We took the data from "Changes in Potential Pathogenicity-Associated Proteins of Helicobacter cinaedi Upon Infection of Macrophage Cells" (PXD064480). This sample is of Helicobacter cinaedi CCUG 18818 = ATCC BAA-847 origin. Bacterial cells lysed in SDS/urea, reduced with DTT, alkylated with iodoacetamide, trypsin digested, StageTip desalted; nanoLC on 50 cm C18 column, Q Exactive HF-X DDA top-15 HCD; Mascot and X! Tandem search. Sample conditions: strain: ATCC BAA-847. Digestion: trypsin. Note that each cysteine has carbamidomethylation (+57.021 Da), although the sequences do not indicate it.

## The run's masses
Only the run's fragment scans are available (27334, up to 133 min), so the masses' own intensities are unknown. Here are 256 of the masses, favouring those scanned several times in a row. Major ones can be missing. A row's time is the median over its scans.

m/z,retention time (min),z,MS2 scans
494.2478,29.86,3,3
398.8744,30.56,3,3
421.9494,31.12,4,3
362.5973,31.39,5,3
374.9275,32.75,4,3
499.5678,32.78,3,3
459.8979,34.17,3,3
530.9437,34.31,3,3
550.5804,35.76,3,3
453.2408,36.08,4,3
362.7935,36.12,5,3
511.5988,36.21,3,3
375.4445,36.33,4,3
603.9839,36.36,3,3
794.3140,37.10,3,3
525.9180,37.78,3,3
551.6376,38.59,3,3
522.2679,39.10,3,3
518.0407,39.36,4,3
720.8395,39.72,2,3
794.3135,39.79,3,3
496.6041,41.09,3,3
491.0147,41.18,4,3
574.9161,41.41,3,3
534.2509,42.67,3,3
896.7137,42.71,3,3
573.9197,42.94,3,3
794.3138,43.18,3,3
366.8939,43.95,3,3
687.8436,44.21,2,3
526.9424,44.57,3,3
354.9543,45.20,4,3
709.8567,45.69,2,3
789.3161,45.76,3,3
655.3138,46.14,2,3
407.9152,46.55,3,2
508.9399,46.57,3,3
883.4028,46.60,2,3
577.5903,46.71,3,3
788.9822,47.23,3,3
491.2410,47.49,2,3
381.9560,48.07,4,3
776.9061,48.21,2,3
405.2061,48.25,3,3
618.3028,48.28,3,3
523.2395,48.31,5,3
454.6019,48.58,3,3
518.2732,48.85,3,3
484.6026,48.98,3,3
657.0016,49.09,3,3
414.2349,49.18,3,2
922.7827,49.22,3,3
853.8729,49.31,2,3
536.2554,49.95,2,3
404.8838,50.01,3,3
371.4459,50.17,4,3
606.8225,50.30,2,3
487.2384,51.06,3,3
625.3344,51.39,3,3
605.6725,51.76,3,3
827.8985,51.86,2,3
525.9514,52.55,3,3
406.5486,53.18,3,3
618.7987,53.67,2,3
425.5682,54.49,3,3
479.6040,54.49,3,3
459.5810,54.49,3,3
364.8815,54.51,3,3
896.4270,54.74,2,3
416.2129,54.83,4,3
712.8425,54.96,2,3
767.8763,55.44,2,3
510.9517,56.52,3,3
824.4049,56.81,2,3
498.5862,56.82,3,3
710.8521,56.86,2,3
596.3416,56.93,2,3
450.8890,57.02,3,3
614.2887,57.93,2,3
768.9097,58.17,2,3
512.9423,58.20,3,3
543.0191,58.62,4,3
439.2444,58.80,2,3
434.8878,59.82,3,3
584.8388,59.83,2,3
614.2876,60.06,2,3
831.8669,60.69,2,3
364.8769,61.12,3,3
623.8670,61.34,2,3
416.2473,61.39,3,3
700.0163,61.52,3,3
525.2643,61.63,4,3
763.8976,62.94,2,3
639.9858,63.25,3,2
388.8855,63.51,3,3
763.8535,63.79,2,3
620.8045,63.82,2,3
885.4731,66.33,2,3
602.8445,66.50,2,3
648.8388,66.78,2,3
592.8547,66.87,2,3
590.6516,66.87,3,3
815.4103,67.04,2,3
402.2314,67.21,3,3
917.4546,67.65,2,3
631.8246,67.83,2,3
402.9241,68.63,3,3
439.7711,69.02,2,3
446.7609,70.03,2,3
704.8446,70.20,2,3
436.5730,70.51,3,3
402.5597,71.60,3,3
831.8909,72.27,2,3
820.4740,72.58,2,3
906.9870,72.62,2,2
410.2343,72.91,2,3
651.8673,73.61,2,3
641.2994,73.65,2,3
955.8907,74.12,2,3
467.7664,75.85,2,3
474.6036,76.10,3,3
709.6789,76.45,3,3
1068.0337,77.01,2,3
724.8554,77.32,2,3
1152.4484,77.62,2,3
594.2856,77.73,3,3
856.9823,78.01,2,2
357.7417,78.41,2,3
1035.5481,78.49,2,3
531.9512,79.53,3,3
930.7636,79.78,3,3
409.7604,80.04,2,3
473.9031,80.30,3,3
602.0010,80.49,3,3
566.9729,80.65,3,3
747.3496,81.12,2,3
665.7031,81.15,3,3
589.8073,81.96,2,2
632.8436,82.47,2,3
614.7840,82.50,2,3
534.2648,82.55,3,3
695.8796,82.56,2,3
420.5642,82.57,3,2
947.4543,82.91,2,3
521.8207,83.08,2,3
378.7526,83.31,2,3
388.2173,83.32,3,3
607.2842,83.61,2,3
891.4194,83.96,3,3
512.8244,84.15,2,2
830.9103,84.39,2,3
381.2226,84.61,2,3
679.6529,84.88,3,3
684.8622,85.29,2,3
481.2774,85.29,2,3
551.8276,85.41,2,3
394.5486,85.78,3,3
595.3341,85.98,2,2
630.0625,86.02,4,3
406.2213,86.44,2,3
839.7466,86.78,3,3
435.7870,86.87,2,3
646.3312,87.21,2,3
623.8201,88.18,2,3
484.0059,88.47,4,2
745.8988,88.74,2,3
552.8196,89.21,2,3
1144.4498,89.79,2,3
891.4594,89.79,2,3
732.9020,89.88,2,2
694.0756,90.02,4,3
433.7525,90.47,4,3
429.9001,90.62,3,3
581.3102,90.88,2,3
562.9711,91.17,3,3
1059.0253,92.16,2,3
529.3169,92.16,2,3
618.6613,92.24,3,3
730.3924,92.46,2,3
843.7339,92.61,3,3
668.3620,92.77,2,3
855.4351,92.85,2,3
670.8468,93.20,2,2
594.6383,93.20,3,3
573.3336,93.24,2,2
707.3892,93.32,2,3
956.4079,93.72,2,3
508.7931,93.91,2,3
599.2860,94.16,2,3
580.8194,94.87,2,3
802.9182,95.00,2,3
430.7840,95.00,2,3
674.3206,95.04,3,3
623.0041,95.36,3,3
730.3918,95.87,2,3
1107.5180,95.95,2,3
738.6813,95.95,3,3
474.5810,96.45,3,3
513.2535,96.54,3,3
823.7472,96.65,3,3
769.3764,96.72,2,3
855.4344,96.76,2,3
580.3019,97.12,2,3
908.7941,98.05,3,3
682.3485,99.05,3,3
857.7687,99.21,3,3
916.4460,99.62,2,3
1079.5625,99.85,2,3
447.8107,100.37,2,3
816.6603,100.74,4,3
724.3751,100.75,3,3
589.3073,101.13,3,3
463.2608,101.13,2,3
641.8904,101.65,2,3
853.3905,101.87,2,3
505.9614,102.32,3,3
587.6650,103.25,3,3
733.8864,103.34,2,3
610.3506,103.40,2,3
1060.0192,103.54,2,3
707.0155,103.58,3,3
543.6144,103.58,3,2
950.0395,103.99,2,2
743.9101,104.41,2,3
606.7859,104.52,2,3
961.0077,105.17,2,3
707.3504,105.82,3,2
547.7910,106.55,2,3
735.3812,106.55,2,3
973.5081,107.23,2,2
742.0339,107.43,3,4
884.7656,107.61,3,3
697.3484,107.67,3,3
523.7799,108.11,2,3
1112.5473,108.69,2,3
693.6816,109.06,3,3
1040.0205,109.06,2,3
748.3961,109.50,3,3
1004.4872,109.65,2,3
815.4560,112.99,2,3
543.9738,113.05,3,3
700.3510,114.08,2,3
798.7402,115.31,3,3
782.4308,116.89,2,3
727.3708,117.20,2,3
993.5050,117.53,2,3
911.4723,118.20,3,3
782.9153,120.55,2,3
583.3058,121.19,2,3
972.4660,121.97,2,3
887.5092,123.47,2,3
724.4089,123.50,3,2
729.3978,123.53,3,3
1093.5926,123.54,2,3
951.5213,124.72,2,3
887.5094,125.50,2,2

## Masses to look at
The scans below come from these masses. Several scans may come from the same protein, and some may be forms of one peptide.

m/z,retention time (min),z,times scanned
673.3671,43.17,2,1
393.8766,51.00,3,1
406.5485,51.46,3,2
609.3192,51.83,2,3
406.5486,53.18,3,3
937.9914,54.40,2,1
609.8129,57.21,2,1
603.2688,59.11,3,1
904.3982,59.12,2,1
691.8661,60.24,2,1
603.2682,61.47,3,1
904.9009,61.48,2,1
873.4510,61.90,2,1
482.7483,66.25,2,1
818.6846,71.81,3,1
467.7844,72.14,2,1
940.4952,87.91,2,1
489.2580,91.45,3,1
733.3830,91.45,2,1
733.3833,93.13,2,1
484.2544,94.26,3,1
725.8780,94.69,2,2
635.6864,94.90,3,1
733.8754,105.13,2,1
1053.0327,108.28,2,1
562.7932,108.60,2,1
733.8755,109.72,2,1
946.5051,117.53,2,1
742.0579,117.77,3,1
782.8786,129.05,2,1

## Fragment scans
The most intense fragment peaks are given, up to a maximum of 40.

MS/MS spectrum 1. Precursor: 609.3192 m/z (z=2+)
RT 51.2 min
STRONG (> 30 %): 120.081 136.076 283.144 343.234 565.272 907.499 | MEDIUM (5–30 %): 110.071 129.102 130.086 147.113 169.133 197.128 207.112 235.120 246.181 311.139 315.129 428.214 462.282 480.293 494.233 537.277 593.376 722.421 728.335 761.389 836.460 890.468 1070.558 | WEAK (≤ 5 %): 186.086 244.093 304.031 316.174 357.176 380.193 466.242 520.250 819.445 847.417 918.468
Ranking: {"FYANELHPVK": "confident, 99%"}
Protein: Superoxide dismutase (sodF, A0AAI8MN44)
Labelled peaks: 110.071 is imm. H; 120.081 is imm. F; 129.102 is y1-H2O; 130.086 is y1-NH3; 136.076 is imm. Y; 147.113 is y1; 169.133 is int PV-CO; 186.086 is int AN; 197.128 is int PV; 235.120 is int HP; 244.093 is int NE; 246.181 is y2; 283.144 is a2; 311.139 is b2; 315.129 is int ANE; 343.234 is y3; 357.176 is int NEL; 380.193 is int ELH; 428.214 is int ANEL; 462.282 is y4-H2O; 480.293 is y4; 494.233 is int NELH; 593.376 is y5; 722.421 is y6; 836.460 is y7; 890.468 is y8-NH3; 907.499 is y8; 1070.558 is y9

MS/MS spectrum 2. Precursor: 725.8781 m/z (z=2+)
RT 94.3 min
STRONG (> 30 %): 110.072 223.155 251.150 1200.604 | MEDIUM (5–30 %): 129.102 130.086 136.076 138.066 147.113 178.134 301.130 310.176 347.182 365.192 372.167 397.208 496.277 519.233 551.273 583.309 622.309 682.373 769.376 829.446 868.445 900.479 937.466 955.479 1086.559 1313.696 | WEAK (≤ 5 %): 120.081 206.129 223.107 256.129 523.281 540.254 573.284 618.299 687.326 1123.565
Ranking: {"HINWAFVSVSYK": "confident, 99%"}
Protein: Superoxide dismutase (sodF, A0AAI8MN44)
Labelled peaks: 110.072 is imm. H; 120.081 is imm. F; 129.102 is y1-H2O; 130.086 is y1-NH3; 136.076 is imm. Y; 147.113 is y1; 223.155 is a2; 251.150 is b2; 301.130 is int NW; 310.176 is y2; 347.182 is b3-H2O; 365.192 is b3; 372.167 is int NWA; 397.208 is y3; 496.277 is y4; 519.233 is int NWAF; 523.281 is a4; 551.273 is b4; 583.309 is y5; 622.309 is b5; 682.373 is y6; 769.376 is b6; 829.446 is y7; 868.445 is b7; 900.479 is y8; 937.466 is b8-H2O; 955.479 is b8; 1086.559 is y9; 1123.565 is b10-H2O; 1200.604 is y10; 1313.696 is y11

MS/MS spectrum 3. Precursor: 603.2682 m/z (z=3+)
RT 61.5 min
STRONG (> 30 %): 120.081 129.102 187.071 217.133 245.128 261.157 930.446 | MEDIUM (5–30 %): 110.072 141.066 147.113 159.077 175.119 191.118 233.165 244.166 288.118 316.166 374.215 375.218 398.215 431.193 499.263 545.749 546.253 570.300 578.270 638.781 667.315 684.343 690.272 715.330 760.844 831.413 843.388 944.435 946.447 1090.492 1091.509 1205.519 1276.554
Ranking: {"ADTPFAN[Deamidated]GSDFNATHNK": "confident, 99%"}
Protein: 5'-nucleotidase SurE (surE, A0AAI8MLN5)
Labelled peaks: 110.072 is imm. H; 120.081 is imm. F; 129.102 is y1-H2O; 147.113 is y1; 159.077 is a2; 187.071 is b2; 217.133 is int PF-CO; 245.128 is int PF; 261.157 is y2; 288.118 is b3; 316.166 is int PFA; 398.215 is y3; 431.193 is int PFAN[Deamidated]; 499.263 is y4; 545.749 is y10++; 546.253 is y10++ M+1; 570.300 is y5; 638.781 is y12++; 667.315 is y6-NH3; 684.343 is y6; 760.844 is y14++; 831.413 is y7; 946.447 is y8; 1090.492 is y10; 1205.519 is y11; 1276.554 is y12

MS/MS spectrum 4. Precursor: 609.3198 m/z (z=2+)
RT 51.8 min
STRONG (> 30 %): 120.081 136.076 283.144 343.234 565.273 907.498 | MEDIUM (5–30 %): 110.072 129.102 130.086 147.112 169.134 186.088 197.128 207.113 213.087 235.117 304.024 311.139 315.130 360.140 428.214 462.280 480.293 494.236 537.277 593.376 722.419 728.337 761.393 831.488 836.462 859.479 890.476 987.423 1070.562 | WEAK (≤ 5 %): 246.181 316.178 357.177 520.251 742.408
Same precursor as scan 1. Shared peaks include scan 1's y2, y3, y4, y5, y6, y7, y8 and y9.
Ranking: {"FYANELHPVK": "confident, 99%"}
Protein: Superoxide dismutase (sodF, A0AAI8MN44)
Labelled peaks: 110.072 is imm. H; 120.081 is imm. F; 129.102 is y1-H2O; 130.086 is y1-NH3; 136.076 is imm. Y; 147.112 is y1; 169.134 is int PV-CO; 186.088 is int AN; 197.128 is int PV; 235.117 is int HP; 246.181 is y2; 283.144 is a2; 311.139 is b2; 315.130 is int ANE; 343.234 is y3; 357.177 is int NEL; 428.214 is int ANEL; 462.280 is y4-H2O; 480.293 is y4; 494.236 is int NELH; 593.376 is y5; 722.419 is y6; 836.462 is y7; 890.476 is y8-NH3; 907.498 is y8; 1070.562 is y9

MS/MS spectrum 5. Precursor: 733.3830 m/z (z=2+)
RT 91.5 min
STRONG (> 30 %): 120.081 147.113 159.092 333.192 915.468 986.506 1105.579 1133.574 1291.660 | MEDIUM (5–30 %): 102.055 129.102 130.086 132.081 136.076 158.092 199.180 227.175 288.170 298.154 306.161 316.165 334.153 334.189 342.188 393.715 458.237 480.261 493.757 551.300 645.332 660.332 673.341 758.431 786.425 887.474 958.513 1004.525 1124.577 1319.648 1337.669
Ranking: {"NARPAYLEAFWK": "confident, 99%"}
Protein: Superoxide dismutase (sodF, A0AAI8MN44)
Labelled peaks: 102.055 is imm. E; 120.081 is imm. F; 129.102 is y1-H2O; 130.086 is y1-NH3; 136.076 is imm. Y; 147.113 is y1; 158.092 is a2; 159.092 is imm. W; 306.161 is int FW-CO; 316.165 is y2-NH3; 333.192 is y2; 334.153 is int FW; 342.188 is b3; 393.715 is b7++; 458.237 is b8++; 480.261 is y3; 493.757 is b9++; 551.300 is y4; 660.332 is b11++; 673.341 is b6; 758.431 is a7; 786.425 is b7; 887.474 is a8; 915.468 is b8; 958.513 is a9; 986.506 is b9; 1105.579 is a10; 1124.577 is y9; 1133.574 is b10; 1291.660 is a11; 1319.648 is b11

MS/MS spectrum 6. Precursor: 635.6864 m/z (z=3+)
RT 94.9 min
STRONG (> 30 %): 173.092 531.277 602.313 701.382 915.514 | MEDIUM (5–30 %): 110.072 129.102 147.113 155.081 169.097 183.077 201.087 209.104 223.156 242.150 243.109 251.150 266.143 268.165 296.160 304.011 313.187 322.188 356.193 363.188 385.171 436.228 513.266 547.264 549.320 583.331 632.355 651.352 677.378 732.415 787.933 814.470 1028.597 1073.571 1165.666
Ranking: {"EALQNLAHITIVAPASEK": "confident, 99%"}
Protein: 5'-nucleotidase SurE (surE, A0AAI8MLN5)
Labelled peaks: 110.072 is imm. H; 129.102 is y1-H2O; 147.113 is y1; 169.097 is int AP; 173.092 is a2; 183.077 is b2-H2O; 201.087 is b2; 209.104 is y4-NH3++; 223.156 is int HI-CO; 242.150 is int LQ; 243.109 is int QN; 251.150 is int HI; 266.143 is y5++; 268.165 is int VAP; 296.160 is b3-H2O; 313.187 is int ALQ; 322.188 is int LAH; 356.193 is int LQN; 363.188 is y3; 385.171 is int PASE; 436.228 is int NLAH; 513.266 is y5-H2O; 531.277 is y5; 583.331 is y11++; 602.313 is y6; 651.352 is b6-H2O; 701.382 is y7; 732.415 is y14++; 787.933 is y15-NH3++; 814.470 is y8; 915.514 is y9; 1028.597 is y10; 1073.571 is b10-H2O; 1165.666 is y11

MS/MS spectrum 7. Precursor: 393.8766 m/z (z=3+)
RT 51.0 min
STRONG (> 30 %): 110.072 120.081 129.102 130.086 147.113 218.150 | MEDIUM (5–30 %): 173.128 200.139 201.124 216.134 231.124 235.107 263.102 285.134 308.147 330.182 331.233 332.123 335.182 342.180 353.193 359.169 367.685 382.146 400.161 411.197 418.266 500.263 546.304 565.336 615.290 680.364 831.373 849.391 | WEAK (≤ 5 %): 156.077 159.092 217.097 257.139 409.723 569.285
Ranking: {"SKHFDFSLAK": "confident, 99%"}
Protein: 5'-nucleotidase SurE (surE, A0AAI8MLN5)
Labelled peaks: 110.072 is imm. H; 120.081 is imm. F; 129.102 is y1-H2O; 130.086 is y1-NH3; 147.113 is y1; 200.139 is y2-H2O; 201.124 is y2-NH3; 216.134 is b2; 217.097 is int FS-H2O; 218.150 is y2; 235.107 is int FS; 257.139 is int HF-CO; 263.102 is int FD; 285.134 is int HF; 308.147 is b5++; 331.233 is y3; 335.182 is b3-H2O; 353.193 is b3; 400.161 is int HFD; 418.266 is y4; 500.263 is b4; 565.336 is y5; 615.290 is b5; 680.364 is y6; 831.373 is b7-H2O; 849.391 is b7

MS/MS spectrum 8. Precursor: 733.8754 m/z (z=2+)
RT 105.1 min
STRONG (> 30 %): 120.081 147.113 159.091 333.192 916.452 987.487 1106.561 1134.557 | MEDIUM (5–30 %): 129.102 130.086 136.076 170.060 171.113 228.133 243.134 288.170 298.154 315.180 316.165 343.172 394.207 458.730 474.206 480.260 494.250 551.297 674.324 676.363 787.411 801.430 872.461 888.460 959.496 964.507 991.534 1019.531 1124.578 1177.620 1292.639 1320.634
Against scan 5, the neutral mass is about 0.98 Da heavier. Recurring here: that scan's y1, y2, y3, y4 and y9. Shifted by that mass, divided by the ion's charge: that scan's b3 to 343.172, b6 to 674.324, b7 to 787.411, b7++ to 394.207, b8 to 916.452.
Ranking: {"N[Deamidated]ARPAYLEAFWK": "confident, 99%"}
Protein: Superoxide dismutase (sodF, A0AAI8MN44)
Labelled peaks: 120.081 is imm. F; 129.102 is y1-H2O; 130.086 is y1-NH3; 136.076 is imm. Y; 147.113 is y1; 159.091 is imm. W; 243.134 is int LE; 315.180 is a3; 316.165 is y2-NH3; 333.192 is y2; 343.172 is b3; 394.207 is b7++; 458.730 is b8++; 480.260 is y3; 494.250 is b9++; 551.297 is y4; 674.324 is b6; 676.363 is y11++; 787.411 is b7; 888.460 is a8; 916.452 is b8; 959.496 is a9; 987.487 is b9; 1106.561 is y9-H2O; 1124.578 is y9; 1134.557 is b10; 1292.639 is a11; 1320.634 is b11

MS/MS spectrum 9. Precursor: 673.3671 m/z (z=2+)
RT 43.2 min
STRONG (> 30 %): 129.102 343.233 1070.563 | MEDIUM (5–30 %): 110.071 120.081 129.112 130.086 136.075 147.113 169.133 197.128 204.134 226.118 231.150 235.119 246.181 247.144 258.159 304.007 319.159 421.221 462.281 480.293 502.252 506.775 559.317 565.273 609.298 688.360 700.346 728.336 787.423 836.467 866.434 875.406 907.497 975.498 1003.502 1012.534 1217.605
Against scan 4, the neutral mass is about 128.09 Da heavier. Recurring here: that scan's y1, y2, y3, y4, y7, y8 and y9.
Ranking: {"KFYANELHPVK": "confident, 99%"}
Protein: Superoxide dismutase (sodF, A0AAI8MN44)
Labelled peaks: 110.071 is imm. H; 120.081 is imm. F; 129.102 is y1-H2O; 130.086 is y1-NH3; 136.075 is imm. Y; 147.113 is y1; 169.133 is int PV-CO; 197.128 is int PV; 235.119 is int HP; 246.181 is y2; 258.159 is b2-H2O; 343.233 is y3; 421.221 is b3-H2O; 462.281 is y4-H2O; 480.293 is y4; 502.252 is b8++; 836.467 is y7; 866.434 is b7; 907.497 is y8; 975.498 is a8; 1003.502 is b8; 1070.563 is y9

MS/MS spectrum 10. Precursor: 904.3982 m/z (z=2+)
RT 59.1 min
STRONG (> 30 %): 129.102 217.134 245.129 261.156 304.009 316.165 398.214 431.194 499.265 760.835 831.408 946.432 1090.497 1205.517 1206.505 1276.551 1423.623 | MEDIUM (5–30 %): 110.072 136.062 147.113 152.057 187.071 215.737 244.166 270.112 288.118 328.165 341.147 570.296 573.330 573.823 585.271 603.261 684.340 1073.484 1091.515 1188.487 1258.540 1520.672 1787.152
The same neutral mass as scan 3, at another charge, but 2 min earlier. Shared peaks include that scan's y5, y6, y7, y8, y10, y11, y12 and y14++.
Ranking: {"ADTPFAN[Deamidated]GSDFNATHNK": "confident, 99%"}
Protein: 5'-nucleotidase SurE (surE, A0AAI8MLN5)
Labelled peaks: 110.072 is imm. H; 129.102 is y1-H2O; 147.113 is y1; 187.071 is b2; 217.134 is int PF-CO; 245.129 is int PF; 261.156 is y2; 288.118 is b3; 316.165 is int PFA; 398.214 is y3; 431.194 is int PFAN[Deamidated]; 499.265 is y4; 570.296 is y5; 585.271 is b6-H2O; 603.261 is y11++; 684.340 is y6; 760.835 is y14++; 831.408 is y7; 946.432 is y8; 1090.497 is y10; 1188.487 is y11-NH3; 1205.517 is y11; 1258.540 is y12-H2O; 1276.551 is y12; 1423.623 is y13; 1520.672 is y14

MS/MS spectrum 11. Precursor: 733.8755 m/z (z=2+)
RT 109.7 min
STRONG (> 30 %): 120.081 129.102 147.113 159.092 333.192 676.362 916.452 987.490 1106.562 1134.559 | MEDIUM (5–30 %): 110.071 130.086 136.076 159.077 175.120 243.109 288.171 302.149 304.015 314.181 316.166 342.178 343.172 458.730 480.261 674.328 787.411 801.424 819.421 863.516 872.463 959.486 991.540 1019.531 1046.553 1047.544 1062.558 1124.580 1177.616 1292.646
Same precursor as scan 8, but 5 min later. The peaks in common include scan 8's b8++, b9, b10, y1, y2, y3, y9 and y11++.
Ranking: {"N[Deamidated]ARPAYLEAFWK": "confident, 99%"}
Protein: Superoxide dismutase (sodF, A0AAI8MN44)
Labelled peaks: 120.081 is imm. F; 129.102 is y1-H2O; 130.086 is y1-NH3; 136.076 is imm. Y; 147.113 is y1; 159.077 is a2; 159.092 is imm. W; 316.166 is y2-NH3; 333.192 is y2; 343.172 is b3; 458.730 is b8++; 480.261 is y3; 674.328 is b6; 676.362 is y11++; 787.411 is b7; 916.452 is b8; 987.490 is b9; 1106.562 is y9-H2O; 1124.580 is y9; 1134.559 is b10

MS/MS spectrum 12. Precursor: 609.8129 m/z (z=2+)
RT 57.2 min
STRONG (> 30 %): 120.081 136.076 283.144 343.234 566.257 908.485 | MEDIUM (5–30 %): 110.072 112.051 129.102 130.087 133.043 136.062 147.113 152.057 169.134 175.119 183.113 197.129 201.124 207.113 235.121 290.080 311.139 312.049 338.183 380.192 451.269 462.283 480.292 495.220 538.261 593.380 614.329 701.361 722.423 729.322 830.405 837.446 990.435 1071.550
Against scan 4, this peptide measures about 0.99 Da heavier. Shared peaks include scan 4's b2, y1, y3, y4, y5 and y6. Shifted by that mass: scan 4's y7 to 837.446, y8 to 908.485, y9 to 1071.550.
Ranking: {"FYAN[Deamidated]ELHPVK": "confident, 99%"}
Protein: Superoxide dismutase (sodF, A0AAI8MN44)
Labelled peaks: 110.072 is imm. H; 120.081 is imm. F; 129.102 is y1-H2O; 130.087 is y1-NH3; 136.076 is imm. Y; 147.113 is y1; 169.134 is int PV-CO; 197.129 is int PV; 235.121 is int HP; 283.144 is a2; 311.139 is b2; 343.234 is y3; 380.192 is int ELH; 462.283 is y4-H2O; 480.292 is y4; 495.220 is int N[Deamidated]ELH; 593.380 is y5; 722.423 is y6; 837.446 is y7; 908.485 is y8; 1071.550 is y9

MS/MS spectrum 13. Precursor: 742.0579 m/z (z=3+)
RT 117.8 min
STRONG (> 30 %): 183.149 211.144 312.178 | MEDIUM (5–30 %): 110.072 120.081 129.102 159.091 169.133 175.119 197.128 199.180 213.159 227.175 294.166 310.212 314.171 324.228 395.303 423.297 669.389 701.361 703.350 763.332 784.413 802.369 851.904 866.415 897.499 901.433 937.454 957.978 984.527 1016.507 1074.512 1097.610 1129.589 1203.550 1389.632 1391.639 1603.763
Ranking: {"VPLLVVDVWEHAYYIDHR": "confident, 99%"}
Protein: Superoxide dismutase (sodF, A0AAI8MN44)
Labelled peaks: 110.072 is imm. H; 159.091 is imm. W; 169.133 is a2; 175.119 is y1; 183.149 is int PL-CO; 197.128 is b2; 199.180 is int LL-CO; 211.144 is int PL; 213.159 is int LV; 227.175 is int LL; 294.166 is y2-H2O; 310.212 is b3; 312.178 is y2; 314.171 is int VVD; 324.228 is int PLL; 395.303 is a4; 423.297 is b4; 703.350 is y5; 802.369 is y12++; 851.904 is y13++; 866.415 is y6; 901.433 is y14++; 937.454 is y7; 957.978 is y15++; 1074.512 is y8; 1203.550 is y9; 1389.632 is y10

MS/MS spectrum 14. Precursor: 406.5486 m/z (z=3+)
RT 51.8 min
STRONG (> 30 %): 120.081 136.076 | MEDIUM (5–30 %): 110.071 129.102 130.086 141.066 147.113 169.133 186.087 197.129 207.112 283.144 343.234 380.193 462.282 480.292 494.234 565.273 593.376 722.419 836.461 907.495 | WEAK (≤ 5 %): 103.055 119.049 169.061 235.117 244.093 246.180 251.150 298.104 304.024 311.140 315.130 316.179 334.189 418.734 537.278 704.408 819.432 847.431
The same neutral mass as scan 1, in a different charge state. Recurring here: that scan's y1, y2, y3, y4, y5, y6, y7 and y8.
Ranking: {"FYANELHPVK": "confident, 99%"}
Protein: Superoxide dismutase (sodF, A0AAI8MN44)
Labelled peaks: 110.071 is imm. H; 120.081 is imm. F; 129.102 is y1-H2O; 130.086 is y1-NH3; 136.076 is imm. Y; 147.113 is y1; 169.133 is int PV-CO; 186.087 is int AN; 197.129 is int PV; 235.117 is int HP; 244.093 is int NE; 246.180 is y2; 251.150 is int LH; 283.144 is a2; 311.140 is b2; 315.130 is int ANE; 334.189 is int HPV; 343.234 is y3; 380.193 is int ELH; 418.734 is y7++; 462.282 is y4-H2O; 480.292 is y4; 494.234 is int NELH; 593.376 is y5; 704.408 is y6-H2O; 722.419 is y6; 819.432 is y7-NH3; 836.461 is y7; 907.495 is y8

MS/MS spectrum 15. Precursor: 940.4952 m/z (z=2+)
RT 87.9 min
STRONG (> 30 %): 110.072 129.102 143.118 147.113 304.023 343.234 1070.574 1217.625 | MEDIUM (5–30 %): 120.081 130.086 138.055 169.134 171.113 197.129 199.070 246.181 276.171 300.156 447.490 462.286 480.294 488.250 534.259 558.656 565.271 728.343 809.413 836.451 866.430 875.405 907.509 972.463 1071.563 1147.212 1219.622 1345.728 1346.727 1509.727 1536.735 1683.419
Ranking: {"GIESFKFYANELHPVK isolated at M+1": "confident, 99%"}
Protein: Superoxide dismutase (sodF, A0AAI8MN44)
Labelled peaks: 110.072 is imm. H; 120.081 is imm. F; 129.102 is y1-H2O; 130.086 is y1-NH3; 143.118 is a2; 147.113 is y1; 169.134 is int PV-CO; 171.113 is b2; 197.129 is int PV; 246.181 is y2; 276.171 is int FK; 300.156 is b3; 343.234 is y3; 462.286 is y4-H2O; 480.294 is y4; 534.259 is b5; 809.413 is b7; 836.451 is y7; 907.509 is y8; 1070.574 is y9; 1217.625 is y10; 1345.728 is y11; 1346.727 is y11 M+1; 1536.735 is b13

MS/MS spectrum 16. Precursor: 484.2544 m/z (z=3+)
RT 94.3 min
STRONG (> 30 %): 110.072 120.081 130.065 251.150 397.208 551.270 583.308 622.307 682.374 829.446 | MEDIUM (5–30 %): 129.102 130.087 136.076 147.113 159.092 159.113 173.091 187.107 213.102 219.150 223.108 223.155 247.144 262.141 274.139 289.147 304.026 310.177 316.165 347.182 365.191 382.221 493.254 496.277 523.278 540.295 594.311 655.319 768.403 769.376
Same neutral mass as scan 2, in a different charge state and at about the same time. Shared peaks include that scan's b6, y1, y2, y3, y4, y5, y6 and y7.
Ranking: {"HINWAFVSVSYK": "confident, 99%"}
Protein: Superoxide dismutase (sodF, A0AAI8MN44)
Labelled peaks: 110.072 is imm. H; 120.081 is imm. F; 129.102 is y1-H2O; 130.087 is y1-NH3; 136.076 is imm. Y; 147.113 is y1; 159.092 is imm. W; 159.113 is int VS-CO; 187.107 is int VS; 219.150 is int FV-CO; 223.155 is a2; 247.144 is int FV; 251.150 is b2; 274.139 is int SVS; 310.177 is y2; 347.182 is b3-H2O; 365.191 is b3; 397.208 is y3; 496.277 is y4; 523.278 is a4; 551.270 is b4; 583.308 is y5; 594.311 is a5; 622.307 is b5; 682.374 is y6; 769.376 is b6; 829.446 is y7

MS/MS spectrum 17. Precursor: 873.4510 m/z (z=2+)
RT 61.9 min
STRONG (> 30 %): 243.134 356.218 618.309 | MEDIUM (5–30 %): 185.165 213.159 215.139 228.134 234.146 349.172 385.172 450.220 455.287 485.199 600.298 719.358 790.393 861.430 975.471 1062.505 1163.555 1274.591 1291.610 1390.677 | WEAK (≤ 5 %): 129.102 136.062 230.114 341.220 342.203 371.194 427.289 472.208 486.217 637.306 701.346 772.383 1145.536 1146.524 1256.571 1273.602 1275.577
Ranking: {"LEIVQTSNAATPATDSK": "confident, 99%"}
Protein: Superoxide dismutase (sodF, A0AAI8MN44)
Labelled peaks: 129.102 is y1-H2O; 185.165 is int IV-CO; 213.159 is int IV; 215.139 is a2; 228.134 is int VQ; 230.114 is int QT; 234.146 is y2; 243.134 is b2; 341.220 is int IVQ; 342.203 is int EIV; 349.172 is y3; 356.218 is b3; 371.194 is int TPAT; 385.172 is int PATD; 427.289 is a4; 450.220 is y4; 455.287 is b4; 472.208 is int PATDS; 600.298 is y6-H2O; 618.309 is y6; 637.306 is y13-H2O++; 701.346 is y7-H2O; 719.358 is y7; 772.383 is y8-H2O; 790.393 is y8; 861.430 is y9; 975.471 is y10; 1062.505 is y11; 1145.536 is y12-H2O; 1146.524 is y12-NH3; 1163.555 is y12; 1273.602 is y13-H2O; 1274.591 is y13-NH3; 1291.610 is y13; 1390.677 is y14

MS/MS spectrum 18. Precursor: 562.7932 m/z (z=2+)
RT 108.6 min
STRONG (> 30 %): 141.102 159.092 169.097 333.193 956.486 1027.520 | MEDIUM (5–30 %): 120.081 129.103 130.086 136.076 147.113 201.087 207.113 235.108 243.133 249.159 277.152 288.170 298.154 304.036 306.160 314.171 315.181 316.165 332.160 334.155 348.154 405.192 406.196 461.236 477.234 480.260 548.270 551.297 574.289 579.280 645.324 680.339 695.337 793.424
Against scan 5, this peptide measures about 341.18 Da lighter. The peaks in common include that scan's y1, y2, y3 and y4. Shifted by that mass: scan 5's b6 to 332.160 (b3 here), b8 to 574.289 (b5 here), b9 to 645.324 (b6 here).
Ranking: {"PAYLEAFWK": "confident, 99%"}
Protein: Superoxide dismutase (sodF, A0AAI8MN44)
Labelled peaks: 120.081 is imm. F; 129.103 is y1-H2O; 130.086 is y1-NH3; 136.076 is imm. Y; 141.102 is a2; 147.113 is y1; 159.092 is imm. W; 169.097 is b2; 201.087 is int EA; 207.113 is int AY-CO; 235.108 is int AY; 243.133 is int LE; 249.159 is int YL-CO; 277.152 is int YL; 306.160 is int FW-CO; 314.171 is int LEA; 315.181 is y2-H2O; 316.165 is y2-NH3; 332.160 is b3; 333.193 is y2; 334.155 is int FW; 348.154 is int EAF; 405.192 is int AFW; 406.196 is int YLE; 461.236 is int LEAF; 477.234 is int AYLE; 480.260 is y3; 551.297 is y4; 574.289 is b5; 645.324 is b6; 680.339 is y5; 793.424 is y6; 956.486 is y7; 1027.520 is y8

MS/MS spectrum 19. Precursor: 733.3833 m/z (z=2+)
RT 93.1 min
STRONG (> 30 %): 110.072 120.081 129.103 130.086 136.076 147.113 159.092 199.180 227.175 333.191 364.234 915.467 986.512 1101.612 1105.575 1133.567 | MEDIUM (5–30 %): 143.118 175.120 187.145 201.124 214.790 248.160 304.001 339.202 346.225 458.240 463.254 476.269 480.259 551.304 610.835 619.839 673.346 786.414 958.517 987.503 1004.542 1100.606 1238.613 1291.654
Same precursor as scan 5, but 2 min later. Shared peaks include scan 5's b8, b8++, b9, b10, y1, y2, y3 and y4.
Ranking: {"NARPAYLEAFWK": "confident, 99%"}
Protein: Superoxide dismutase (sodF, A0AAI8MN44)
Labelled peaks: 120.081 is imm. F; 129.103 is y1-H2O; 130.086 is y1-NH3; 136.076 is imm. Y; 147.113 is y1; 159.092 is imm. W; 333.191 is y2; 458.240 is b8++; 480.259 is y3; 551.304 is y4; 673.346 is b6; 786.414 is b7; 915.467 is b8; 986.512 is b9; 1105.575 is a10; 1133.567 is b10

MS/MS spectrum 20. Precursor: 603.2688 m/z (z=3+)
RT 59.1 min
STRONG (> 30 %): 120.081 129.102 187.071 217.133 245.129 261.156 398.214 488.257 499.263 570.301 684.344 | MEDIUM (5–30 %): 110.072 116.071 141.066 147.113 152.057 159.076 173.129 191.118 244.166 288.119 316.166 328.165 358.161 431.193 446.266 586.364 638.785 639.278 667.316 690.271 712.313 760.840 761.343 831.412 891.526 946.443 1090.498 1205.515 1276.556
Same precursor as scan 3, but 2 min earlier. Recurring here: scan 3's y6, y7, y8, y10, y11, y12, y12++ and y14++.
Ranking: {"ADTPFAN[Deamidated]GSDFNATHNK": "confident, 99%"}
Protein: 5'-nucleotidase SurE (surE, A0AAI8MLN5)
Labelled peaks: 110.072 is imm. H; 120.081 is imm. F; 129.102 is y1-H2O; 147.113 is y1; 159.076 is a2; 187.071 is b2; 217.133 is int PF-CO; 245.129 is int PF; 261.156 is y2; 288.119 is b3; 316.166 is int PFA; 398.214 is y3; 431.193 is int PFAN[Deamidated]; 499.263 is y4; 570.301 is y5; 638.785 is y12++; 667.316 is y6-NH3; 684.344 is y6; 712.313 is y13++; 760.840 is y14++; 761.343 is y14++ M+1; 831.412 is y7; 946.443 is y8; 1090.498 is y10; 1205.515 is y11; 1276.556 is y12

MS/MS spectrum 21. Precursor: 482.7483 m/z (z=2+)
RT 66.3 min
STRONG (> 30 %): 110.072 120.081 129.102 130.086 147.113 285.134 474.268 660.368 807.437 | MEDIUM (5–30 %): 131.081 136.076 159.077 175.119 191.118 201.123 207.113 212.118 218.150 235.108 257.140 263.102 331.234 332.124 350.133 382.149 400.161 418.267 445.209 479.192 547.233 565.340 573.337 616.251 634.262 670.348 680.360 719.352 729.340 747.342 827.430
Against scan 7, the neutral mass is about 215.13 Da lighter. Shared peaks include that scan's y1, y2, y3, y4, y5 and y6. Moved by the same mass: scan 7's b4 to 285.134 (b2 here), b5 to 400.161 (b3 here), b7 to 634.262 (b5 here).
Ranking: {"HFDFSLAK": "confident, 99%"}
Protein: 5'-nucleotidase SurE (surE, A0AAI8MLN5)
Labelled peaks: 110.072 is imm. H; 120.081 is imm. F; 129.102 is y1-H2O; 130.086 is y1-NH3; 147.113 is y1; 201.123 is y2-NH3; 207.113 is int FS-CO; 218.150 is y2; 235.108 is int FS; 257.140 is a2; 263.102 is int FD; 285.134 is b2; 331.234 is y3; 332.124 is int DFS-H2O; 350.133 is int DFS; 382.149 is b3-H2O; 400.161 is b3; 418.267 is y4; 547.233 is b4; 565.340 is y5; 616.251 is b5-H2O; 634.262 is b5; 680.360 is y6; 719.352 is a6; 729.340 is b6-H2O; 747.342 is b6; 827.430 is y7

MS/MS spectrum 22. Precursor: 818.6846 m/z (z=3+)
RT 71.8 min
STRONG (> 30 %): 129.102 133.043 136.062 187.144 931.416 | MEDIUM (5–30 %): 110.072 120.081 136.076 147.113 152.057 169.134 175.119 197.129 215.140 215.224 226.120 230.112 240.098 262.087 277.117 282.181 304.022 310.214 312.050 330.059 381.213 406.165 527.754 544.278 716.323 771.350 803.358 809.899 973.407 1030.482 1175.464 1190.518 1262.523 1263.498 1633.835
Ranking: unknown

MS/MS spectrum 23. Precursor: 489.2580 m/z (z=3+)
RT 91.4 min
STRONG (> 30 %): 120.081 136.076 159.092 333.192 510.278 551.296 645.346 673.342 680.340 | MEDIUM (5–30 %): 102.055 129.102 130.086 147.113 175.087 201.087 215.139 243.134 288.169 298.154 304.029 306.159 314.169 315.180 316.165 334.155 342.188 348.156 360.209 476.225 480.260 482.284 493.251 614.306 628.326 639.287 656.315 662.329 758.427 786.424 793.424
Same neutral mass as scan 19, at another charge, but 2 min earlier. Shared peaks include scan 19's b6, b7, y1, y2, y3 and y4.
Ranking: {"NARPAYLEAFWK": "confident, 99%"}
Protein: Superoxide dismutase (sodF, A0AAI8MN44)
Labelled peaks: 102.055 is imm. E; 120.081 is imm. F; 129.102 is y1-H2O; 130.086 is y1-NH3; 136.076 is imm. Y; 147.113 is y1; 159.092 is imm. W; 201.087 is int EA; 215.139 is int LE-CO; 243.134 is int LE; 306.159 is int FW-CO; 314.169 is int LEA; 315.180 is y2-H2O; 316.165 is y2-NH3; 333.192 is y2; 334.155 is int FW; 342.188 is b3; 348.156 is int EAF; 480.260 is y3; 482.284 is a5; 493.251 is b5-NH3; 510.278 is b5; 551.296 is y4; 645.346 is a6; 656.315 is b6-NH3; 662.329 is y5-H2O; 673.342 is b6; 680.340 is y5; 758.427 is a7; 786.424 is b7; 793.424 is y6

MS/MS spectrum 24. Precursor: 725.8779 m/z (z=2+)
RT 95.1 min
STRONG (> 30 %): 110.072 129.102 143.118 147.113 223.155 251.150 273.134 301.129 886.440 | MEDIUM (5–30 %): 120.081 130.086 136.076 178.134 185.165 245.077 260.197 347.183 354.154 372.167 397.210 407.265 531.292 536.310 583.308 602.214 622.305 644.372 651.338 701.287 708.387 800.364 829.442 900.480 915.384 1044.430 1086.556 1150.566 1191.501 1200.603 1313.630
Same neutral mass as scan 16, in a different charge state. The peaks in common include that scan's b2, b5, y1, y3, y5 and y7.
Ranking: {"HINWAFVSVSYK": "confident, 99%"}
Protein: Superoxide dismutase (sodF, A0AAI8MN44)
Labelled peaks: 110.072 is imm. H; 120.081 is imm. F; 129.102 is y1-H2O; 130.086 is y1-NH3; 136.076 is imm. Y; 147.113 is y1; 223.155 is a2; 251.150 is b2; 347.183 is b3-H2O; 397.210 is y3; 583.308 is y5; 622.305 is b5; 829.442 is y7; 900.480 is y8; 1086.556 is y9; 1200.603 is y10
Probably mixed in: HYADDVVDEFIK [z=2] - 260.197 is y2; 301.129 is b2; 372.167 is b3; 407.265 is y3; 536.310 is y4; 651.338 is y5; 701.287 is b6; 915.384 is b8; 1044.430 is b9; 1150.566 is y10; 1191.501 is b10; 1313.630 is y11

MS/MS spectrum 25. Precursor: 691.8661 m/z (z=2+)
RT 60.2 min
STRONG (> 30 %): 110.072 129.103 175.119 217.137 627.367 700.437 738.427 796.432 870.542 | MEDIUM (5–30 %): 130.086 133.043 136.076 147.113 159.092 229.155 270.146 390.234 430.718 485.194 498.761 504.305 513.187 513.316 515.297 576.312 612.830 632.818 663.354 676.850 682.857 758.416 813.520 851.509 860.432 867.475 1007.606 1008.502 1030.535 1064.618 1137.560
Ranking: {"SACGHGLTLTRPL": "confident, 99%"}
Protein: 5'-nucleotidase SurE (surE, A0AAI8MLN5)
Labelled peaks: 110.072 is imm. H; 133.043 is imm. C(cam); 229.155 is y2; 485.194 is a5; 504.305 is y9++; 513.187 is b5; 612.830 is y11++; 682.857 is p-H2O++; 700.437 is y6; 813.520 is y7; 870.542 is y8; 1007.606 is y9; 1064.618 is y10; 1137.560 is b11-NH3

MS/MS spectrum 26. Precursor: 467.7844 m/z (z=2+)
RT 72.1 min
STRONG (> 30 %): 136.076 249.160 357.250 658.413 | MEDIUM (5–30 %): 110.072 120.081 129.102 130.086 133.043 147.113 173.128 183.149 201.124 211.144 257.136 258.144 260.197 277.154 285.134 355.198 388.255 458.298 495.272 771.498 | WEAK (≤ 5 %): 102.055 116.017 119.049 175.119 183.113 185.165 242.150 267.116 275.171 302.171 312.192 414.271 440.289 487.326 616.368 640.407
Ranking: {"YISITPIK": "confident, 99%"}
Protein: 5'-nucleotidase SurE (surE, A0AAI8MLN5)
Labelled peaks: 129.102 is y1-H2O; 130.086 is y1-NH3; 136.076 is imm. Y; 147.113 is y1; 173.128 is int IS-CO; 183.113 is int IS-H2O; 183.149 is int PI-CO; 201.124 is int IS; 211.144 is int PI; 249.160 is a2; 260.197 is y2; 277.154 is b2; 302.171 is int SIT; 312.192 is int ITP; 357.250 is y3; 440.289 is y4-H2O; 458.298 is y4; 640.407 is y6-H2O; 658.413 is y6; 771.498 is y7
Probably mixed in: HFPLCEEVLQK [z=3] - 275.171 is y2; 285.134 is b2; 388.255 is y3; 487.326 is y4; 495.272 is b4; 616.368 is y5

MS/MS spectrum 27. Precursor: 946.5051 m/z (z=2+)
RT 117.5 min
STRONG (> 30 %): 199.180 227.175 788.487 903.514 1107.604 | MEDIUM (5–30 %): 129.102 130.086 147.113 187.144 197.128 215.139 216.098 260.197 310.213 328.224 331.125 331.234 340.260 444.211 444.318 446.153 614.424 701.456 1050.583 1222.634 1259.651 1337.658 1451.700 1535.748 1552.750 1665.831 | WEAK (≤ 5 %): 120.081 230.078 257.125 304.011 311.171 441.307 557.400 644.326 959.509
Ranking: {"ILLTNDDGFDSSGLLALK": "confident, 99%"}
Protein: 5'-nucleotidase SurE (surE, A0AAI8MLN5)
Labelled peaks: 120.081 is imm. F; 129.102 is y1-H2O; 130.086 is y1-NH3; 147.113 is y1; 187.144 is int LT-CO; 197.128 is int LT-H2O; 199.180 is a2; 215.139 is int LT; 216.098 is int TN; 227.175 is b2; 230.078 is int ND; 260.197 is y2; 310.213 is int LLT-H2O; 328.224 is int LLT; 331.125 is int TND; 331.234 is y3; 340.260 is b3; 441.307 is b4; 444.211 is int LTND; 444.318 is y4; 446.153 is int TNDD; 557.400 is y5; 614.424 is y6; 701.456 is y7; 788.487 is y8; 903.514 is y9; 1050.583 is y10; 1107.604 is y11; 1222.634 is y12; 1337.658 is y13; 1451.700 is y14; 1552.750 is y15; 1665.831 is y16

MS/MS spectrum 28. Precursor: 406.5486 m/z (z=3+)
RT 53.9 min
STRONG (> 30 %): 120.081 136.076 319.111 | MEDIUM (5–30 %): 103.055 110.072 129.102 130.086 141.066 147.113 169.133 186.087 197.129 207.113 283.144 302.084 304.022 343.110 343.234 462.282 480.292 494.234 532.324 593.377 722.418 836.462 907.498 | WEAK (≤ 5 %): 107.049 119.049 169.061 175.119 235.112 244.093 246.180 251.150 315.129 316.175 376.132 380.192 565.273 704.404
Same precursor as scan 14, but 2 min later. Shared peaks include scan 14's y1, y2, y3, y4, y5, y6, y7 and y8.
Ranking: {"FYANELHPVK": "confident, 99%"}
Protein: Superoxide dismutase (sodF, A0AAI8MN44)
Labelled peaks: 110.072 is imm. H; 120.081 is imm. F; 129.102 is y1-H2O; 130.086 is y1-NH3; 136.076 is imm. Y; 147.113 is y1; 169.133 is int PV-CO; 186.087 is int AN; 197.129 is int PV; 244.093 is int NE; 246.180 is y2; 251.150 is int LH; 283.144 is a2; 315.129 is int ANE; 343.234 is y3; 380.192 is int ELH; 462.282 is y4-H2O; 480.292 is y4; 494.234 is int NELH; 593.377 is y5; 704.404 is y6-H2O; 722.418 is y6; 836.462 is y7; 907.498 is y8

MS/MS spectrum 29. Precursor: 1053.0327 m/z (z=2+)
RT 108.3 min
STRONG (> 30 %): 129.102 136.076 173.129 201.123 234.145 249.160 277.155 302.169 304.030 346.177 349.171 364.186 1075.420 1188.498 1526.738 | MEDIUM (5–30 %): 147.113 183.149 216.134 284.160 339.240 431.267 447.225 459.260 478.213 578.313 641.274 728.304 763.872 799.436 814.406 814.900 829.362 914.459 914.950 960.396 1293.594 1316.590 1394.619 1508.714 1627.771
Ranking: {"YISITPIKLDMTSYEDSK isolated at M+1": "confident, 99%"}
Protein: 5'-nucleotidase SurE (surE, A0AAI8MLN5)
Labelled peaks: 129.102 is y1-H2O; 136.076 is imm. Y; 147.113 is y1; 173.129 is int IS-CO; 201.123 is int IS; 216.134 is y2-H2O; 234.145 is y2; 249.160 is a2; 277.155 is b2; 284.160 is int SIT-H2O; 302.169 is int SIT; 339.240 is int PIK; 346.177 is b3-H2O; 349.171 is y3; 364.186 is b3; 459.260 is b4-H2O; 478.213 is y4; 578.313 is b5; 641.274 is y5; 728.304 is y6; 763.872 is y13++; 814.406 is y14++; 829.362 is y7; 914.459 is y16++; 960.396 is y8; 1075.420 is y9; 1188.498 is y10; 1316.590 is y11; 1508.714 is y13-H2O; 1526.738 is y13; 1627.771 is y14

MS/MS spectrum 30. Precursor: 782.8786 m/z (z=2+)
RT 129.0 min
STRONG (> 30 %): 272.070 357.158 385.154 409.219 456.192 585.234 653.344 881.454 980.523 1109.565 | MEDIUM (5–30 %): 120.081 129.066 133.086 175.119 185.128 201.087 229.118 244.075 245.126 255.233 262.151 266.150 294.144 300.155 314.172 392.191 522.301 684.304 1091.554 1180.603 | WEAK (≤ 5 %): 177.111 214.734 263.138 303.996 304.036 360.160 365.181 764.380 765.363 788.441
Ranking: {"[Gln->pyro-Glu]-QCIAEVVEMIFSR": "confident, 99%"}
Protein: 5'-nucleotidase SurE (surE, A0AAI8MLN5)
Labelled peaks: 120.081 is imm. F; 175.119 is y1; 185.128 is int IA; 201.087 is int AE; 229.118 is int EV; 244.075 is a2; 245.126 is y2-NH3; 262.151 is y2; 272.070 is b2; 300.155 is int AEV; 314.172 is int IAE; 357.158 is a3; 360.160 is int VEM; 385.154 is b3; 392.191 is y3-NH3; 409.219 is y3; 456.192 is b4; 522.301 is y4; 585.234 is b5; 653.344 is y5; 684.304 is b6; 764.380 is y6-H2O; 765.363 is b7-H2O; 881.454 is y7; 980.523 is y8; 1091.554 is y9-H2O; 1109.565 is y9; 1180.603 is y10

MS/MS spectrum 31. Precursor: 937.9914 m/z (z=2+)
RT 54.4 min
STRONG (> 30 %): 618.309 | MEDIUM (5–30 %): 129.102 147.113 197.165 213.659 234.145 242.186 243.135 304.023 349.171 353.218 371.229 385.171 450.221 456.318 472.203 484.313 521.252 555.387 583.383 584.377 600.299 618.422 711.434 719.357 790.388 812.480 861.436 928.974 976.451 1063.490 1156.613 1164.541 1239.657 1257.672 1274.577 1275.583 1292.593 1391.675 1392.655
Compared with scan 17, this peptide measures about 129.08 Da heavier. Recurring here: scan 17's y2, y3, y4, y6, y7, y8 and y9.
Ranking: {"KLEIVQTSN[Deamidated]AATPATDSK": "confident, 99%"}
Protein: Superoxide dismutase (sodF, A0AAI8MN44)
Labelled peaks: 129.102 is y1-H2O; 147.113 is y1; 234.145 is y2; 242.186 is b2; 243.135 is int LE; 349.171 is y3; 353.218 is b3-H2O; 371.229 is b3; 385.171 is int PATD; 450.221 is y4; 456.318 is a4; 472.203 is int PATDS; 484.313 is b4; 521.252 is y5; 555.387 is a5; 583.383 is b5; 600.299 is y6-H2O; 618.309 is y6; 711.434 is b6; 719.357 is y7; 790.388 is y8; 812.480 is b7; 861.436 is y9; 928.974 is p-H2O++; 976.451 is y10; 1063.490 is y11; 1156.613 is b11; 1164.541 is y12; 1239.657 is b12-H2O; 1257.672 is b12; 1274.577 is y13-H2O; 1275.583 is y13-NH3; 1292.593 is y13; 1391.675 is y14

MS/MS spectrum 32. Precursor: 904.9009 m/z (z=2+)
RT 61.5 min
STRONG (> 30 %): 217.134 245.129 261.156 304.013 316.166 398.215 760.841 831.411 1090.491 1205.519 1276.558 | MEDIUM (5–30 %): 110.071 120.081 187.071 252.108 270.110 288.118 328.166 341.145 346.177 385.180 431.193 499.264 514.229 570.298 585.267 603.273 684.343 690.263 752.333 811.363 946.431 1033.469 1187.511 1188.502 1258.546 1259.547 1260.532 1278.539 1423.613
Ranking: {"ADTPFAN[Deamidated]GSDFNATHNK isolated at M+1": "probable, 90%"}
Protein: 5'-nucleotidase SurE (surE, A0AAI8MLN5)
Labelled peaks: 110.071 is imm. H; 120.081 is imm. F; 187.071 is b2; 217.134 is int PF-CO; 245.129 is int PF; 252.108 is int HN; 261.156 is y2; 270.110 is b3-H2O; 288.118 is b3; 316.166 is int PFA; 328.166 is int TPF-H2O; 346.177 is int TPF; 398.215 is y3; 431.193 is int PFAN[Deamidated]; 499.264 is y4; 514.229 is b5-H2O; 570.298 is y5; 585.267 is b6-H2O; 603.273 is b6; 684.343 is y6; 752.333 is y14-NH3++; 760.841 is y14++; 811.363 is y15++; 831.411 is y7; 946.431 is y8; 1033.469 is y9; 1090.491 is y10; 1187.511 is y11-H2O; 1188.502 is y11-NH3; 1205.519 is y11; 1258.546 is y12-H2O; 1259.547 is y12-H2O M+1; 1276.558 is y12; 1423.613 is y13

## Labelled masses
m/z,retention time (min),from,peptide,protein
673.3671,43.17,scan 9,KFYANELHPVK,sodF
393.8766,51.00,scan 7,SKHFDFSLAK,surE
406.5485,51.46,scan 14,FYANELHPVK,sodF
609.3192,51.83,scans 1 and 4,FYANELHPVK,sodF
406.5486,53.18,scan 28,FYANELHPVK,sodF
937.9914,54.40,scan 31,KLEIVQTSN[Deamidated]AATPATDSK,sodF
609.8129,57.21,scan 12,FYAN[Deamidated]ELHPVK,sodF
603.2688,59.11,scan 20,ADTPFAN[Deamidated]GSDFNATHNK,surE
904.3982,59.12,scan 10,ADTPFAN[Deamidated]GSDFNATHNK,surE
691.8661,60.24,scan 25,SACGHGLTLTRPL,surE
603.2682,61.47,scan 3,ADTPFAN[Deamidated]GSDFNATHNK,surE
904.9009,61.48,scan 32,ADTPFAN[Deamidated]GSDFNATHNK isolated at M+1,surE
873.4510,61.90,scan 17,LEIVQTSNAATPATDSK,sodF
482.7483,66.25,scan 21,HFDFSLAK,surE
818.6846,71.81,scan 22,unlabelled,-
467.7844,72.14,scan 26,YISITPIK,surE
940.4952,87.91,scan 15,GIESFKFYANELHPVK isolated at M+1,sodF
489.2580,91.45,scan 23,NARPAYLEAFWK,sodF
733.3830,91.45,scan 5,NARPAYLEAFWK,sodF
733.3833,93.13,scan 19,NARPAYLEAFWK,sodF
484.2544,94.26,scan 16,HINWAFVSVSYK,sodF
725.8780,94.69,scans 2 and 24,HINWAFVSVSYK,sodF
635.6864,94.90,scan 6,EALQNLAHITIVAPASEK,surE
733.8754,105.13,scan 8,N[Deamidated]ARPAYLEAFWK,sodF
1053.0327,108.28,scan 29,YISITPIKLDMTSYEDSK isolated at M+1,surE
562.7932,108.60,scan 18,PAYLEAFWK,sodF
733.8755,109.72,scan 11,N[Deamidated]ARPAYLEAFWK,sodF
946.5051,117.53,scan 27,ILLTNDDGFDSSGLLALK,surE
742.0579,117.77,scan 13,VPLLVVDVWEHAYYIDHR,sodF
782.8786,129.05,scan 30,[Gln->pyro-Glu]-QCIAEVVEMIFSR,surE

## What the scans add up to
- Scans 1, 2, 4, 5, 8, 9, 11, 12, 13, 14, 15, 16, 17, 18, 19, 23, 24, 28 and 31: 9 peptides of Superoxide dismutase (sodF, A0AAI8MN44). These scans cover residues 132-191 and 197-212 of its 212 residues.
- Scans 3, 6, 7, 10, 20, 21, 25, 26, 27, 29, 30 and 32: 9 peptides of 5'-nucleotidase SurE (surE, A0AAI8MLN5). These scans cover residues 4-52, 134-156 and 220-254 of its 262 residues.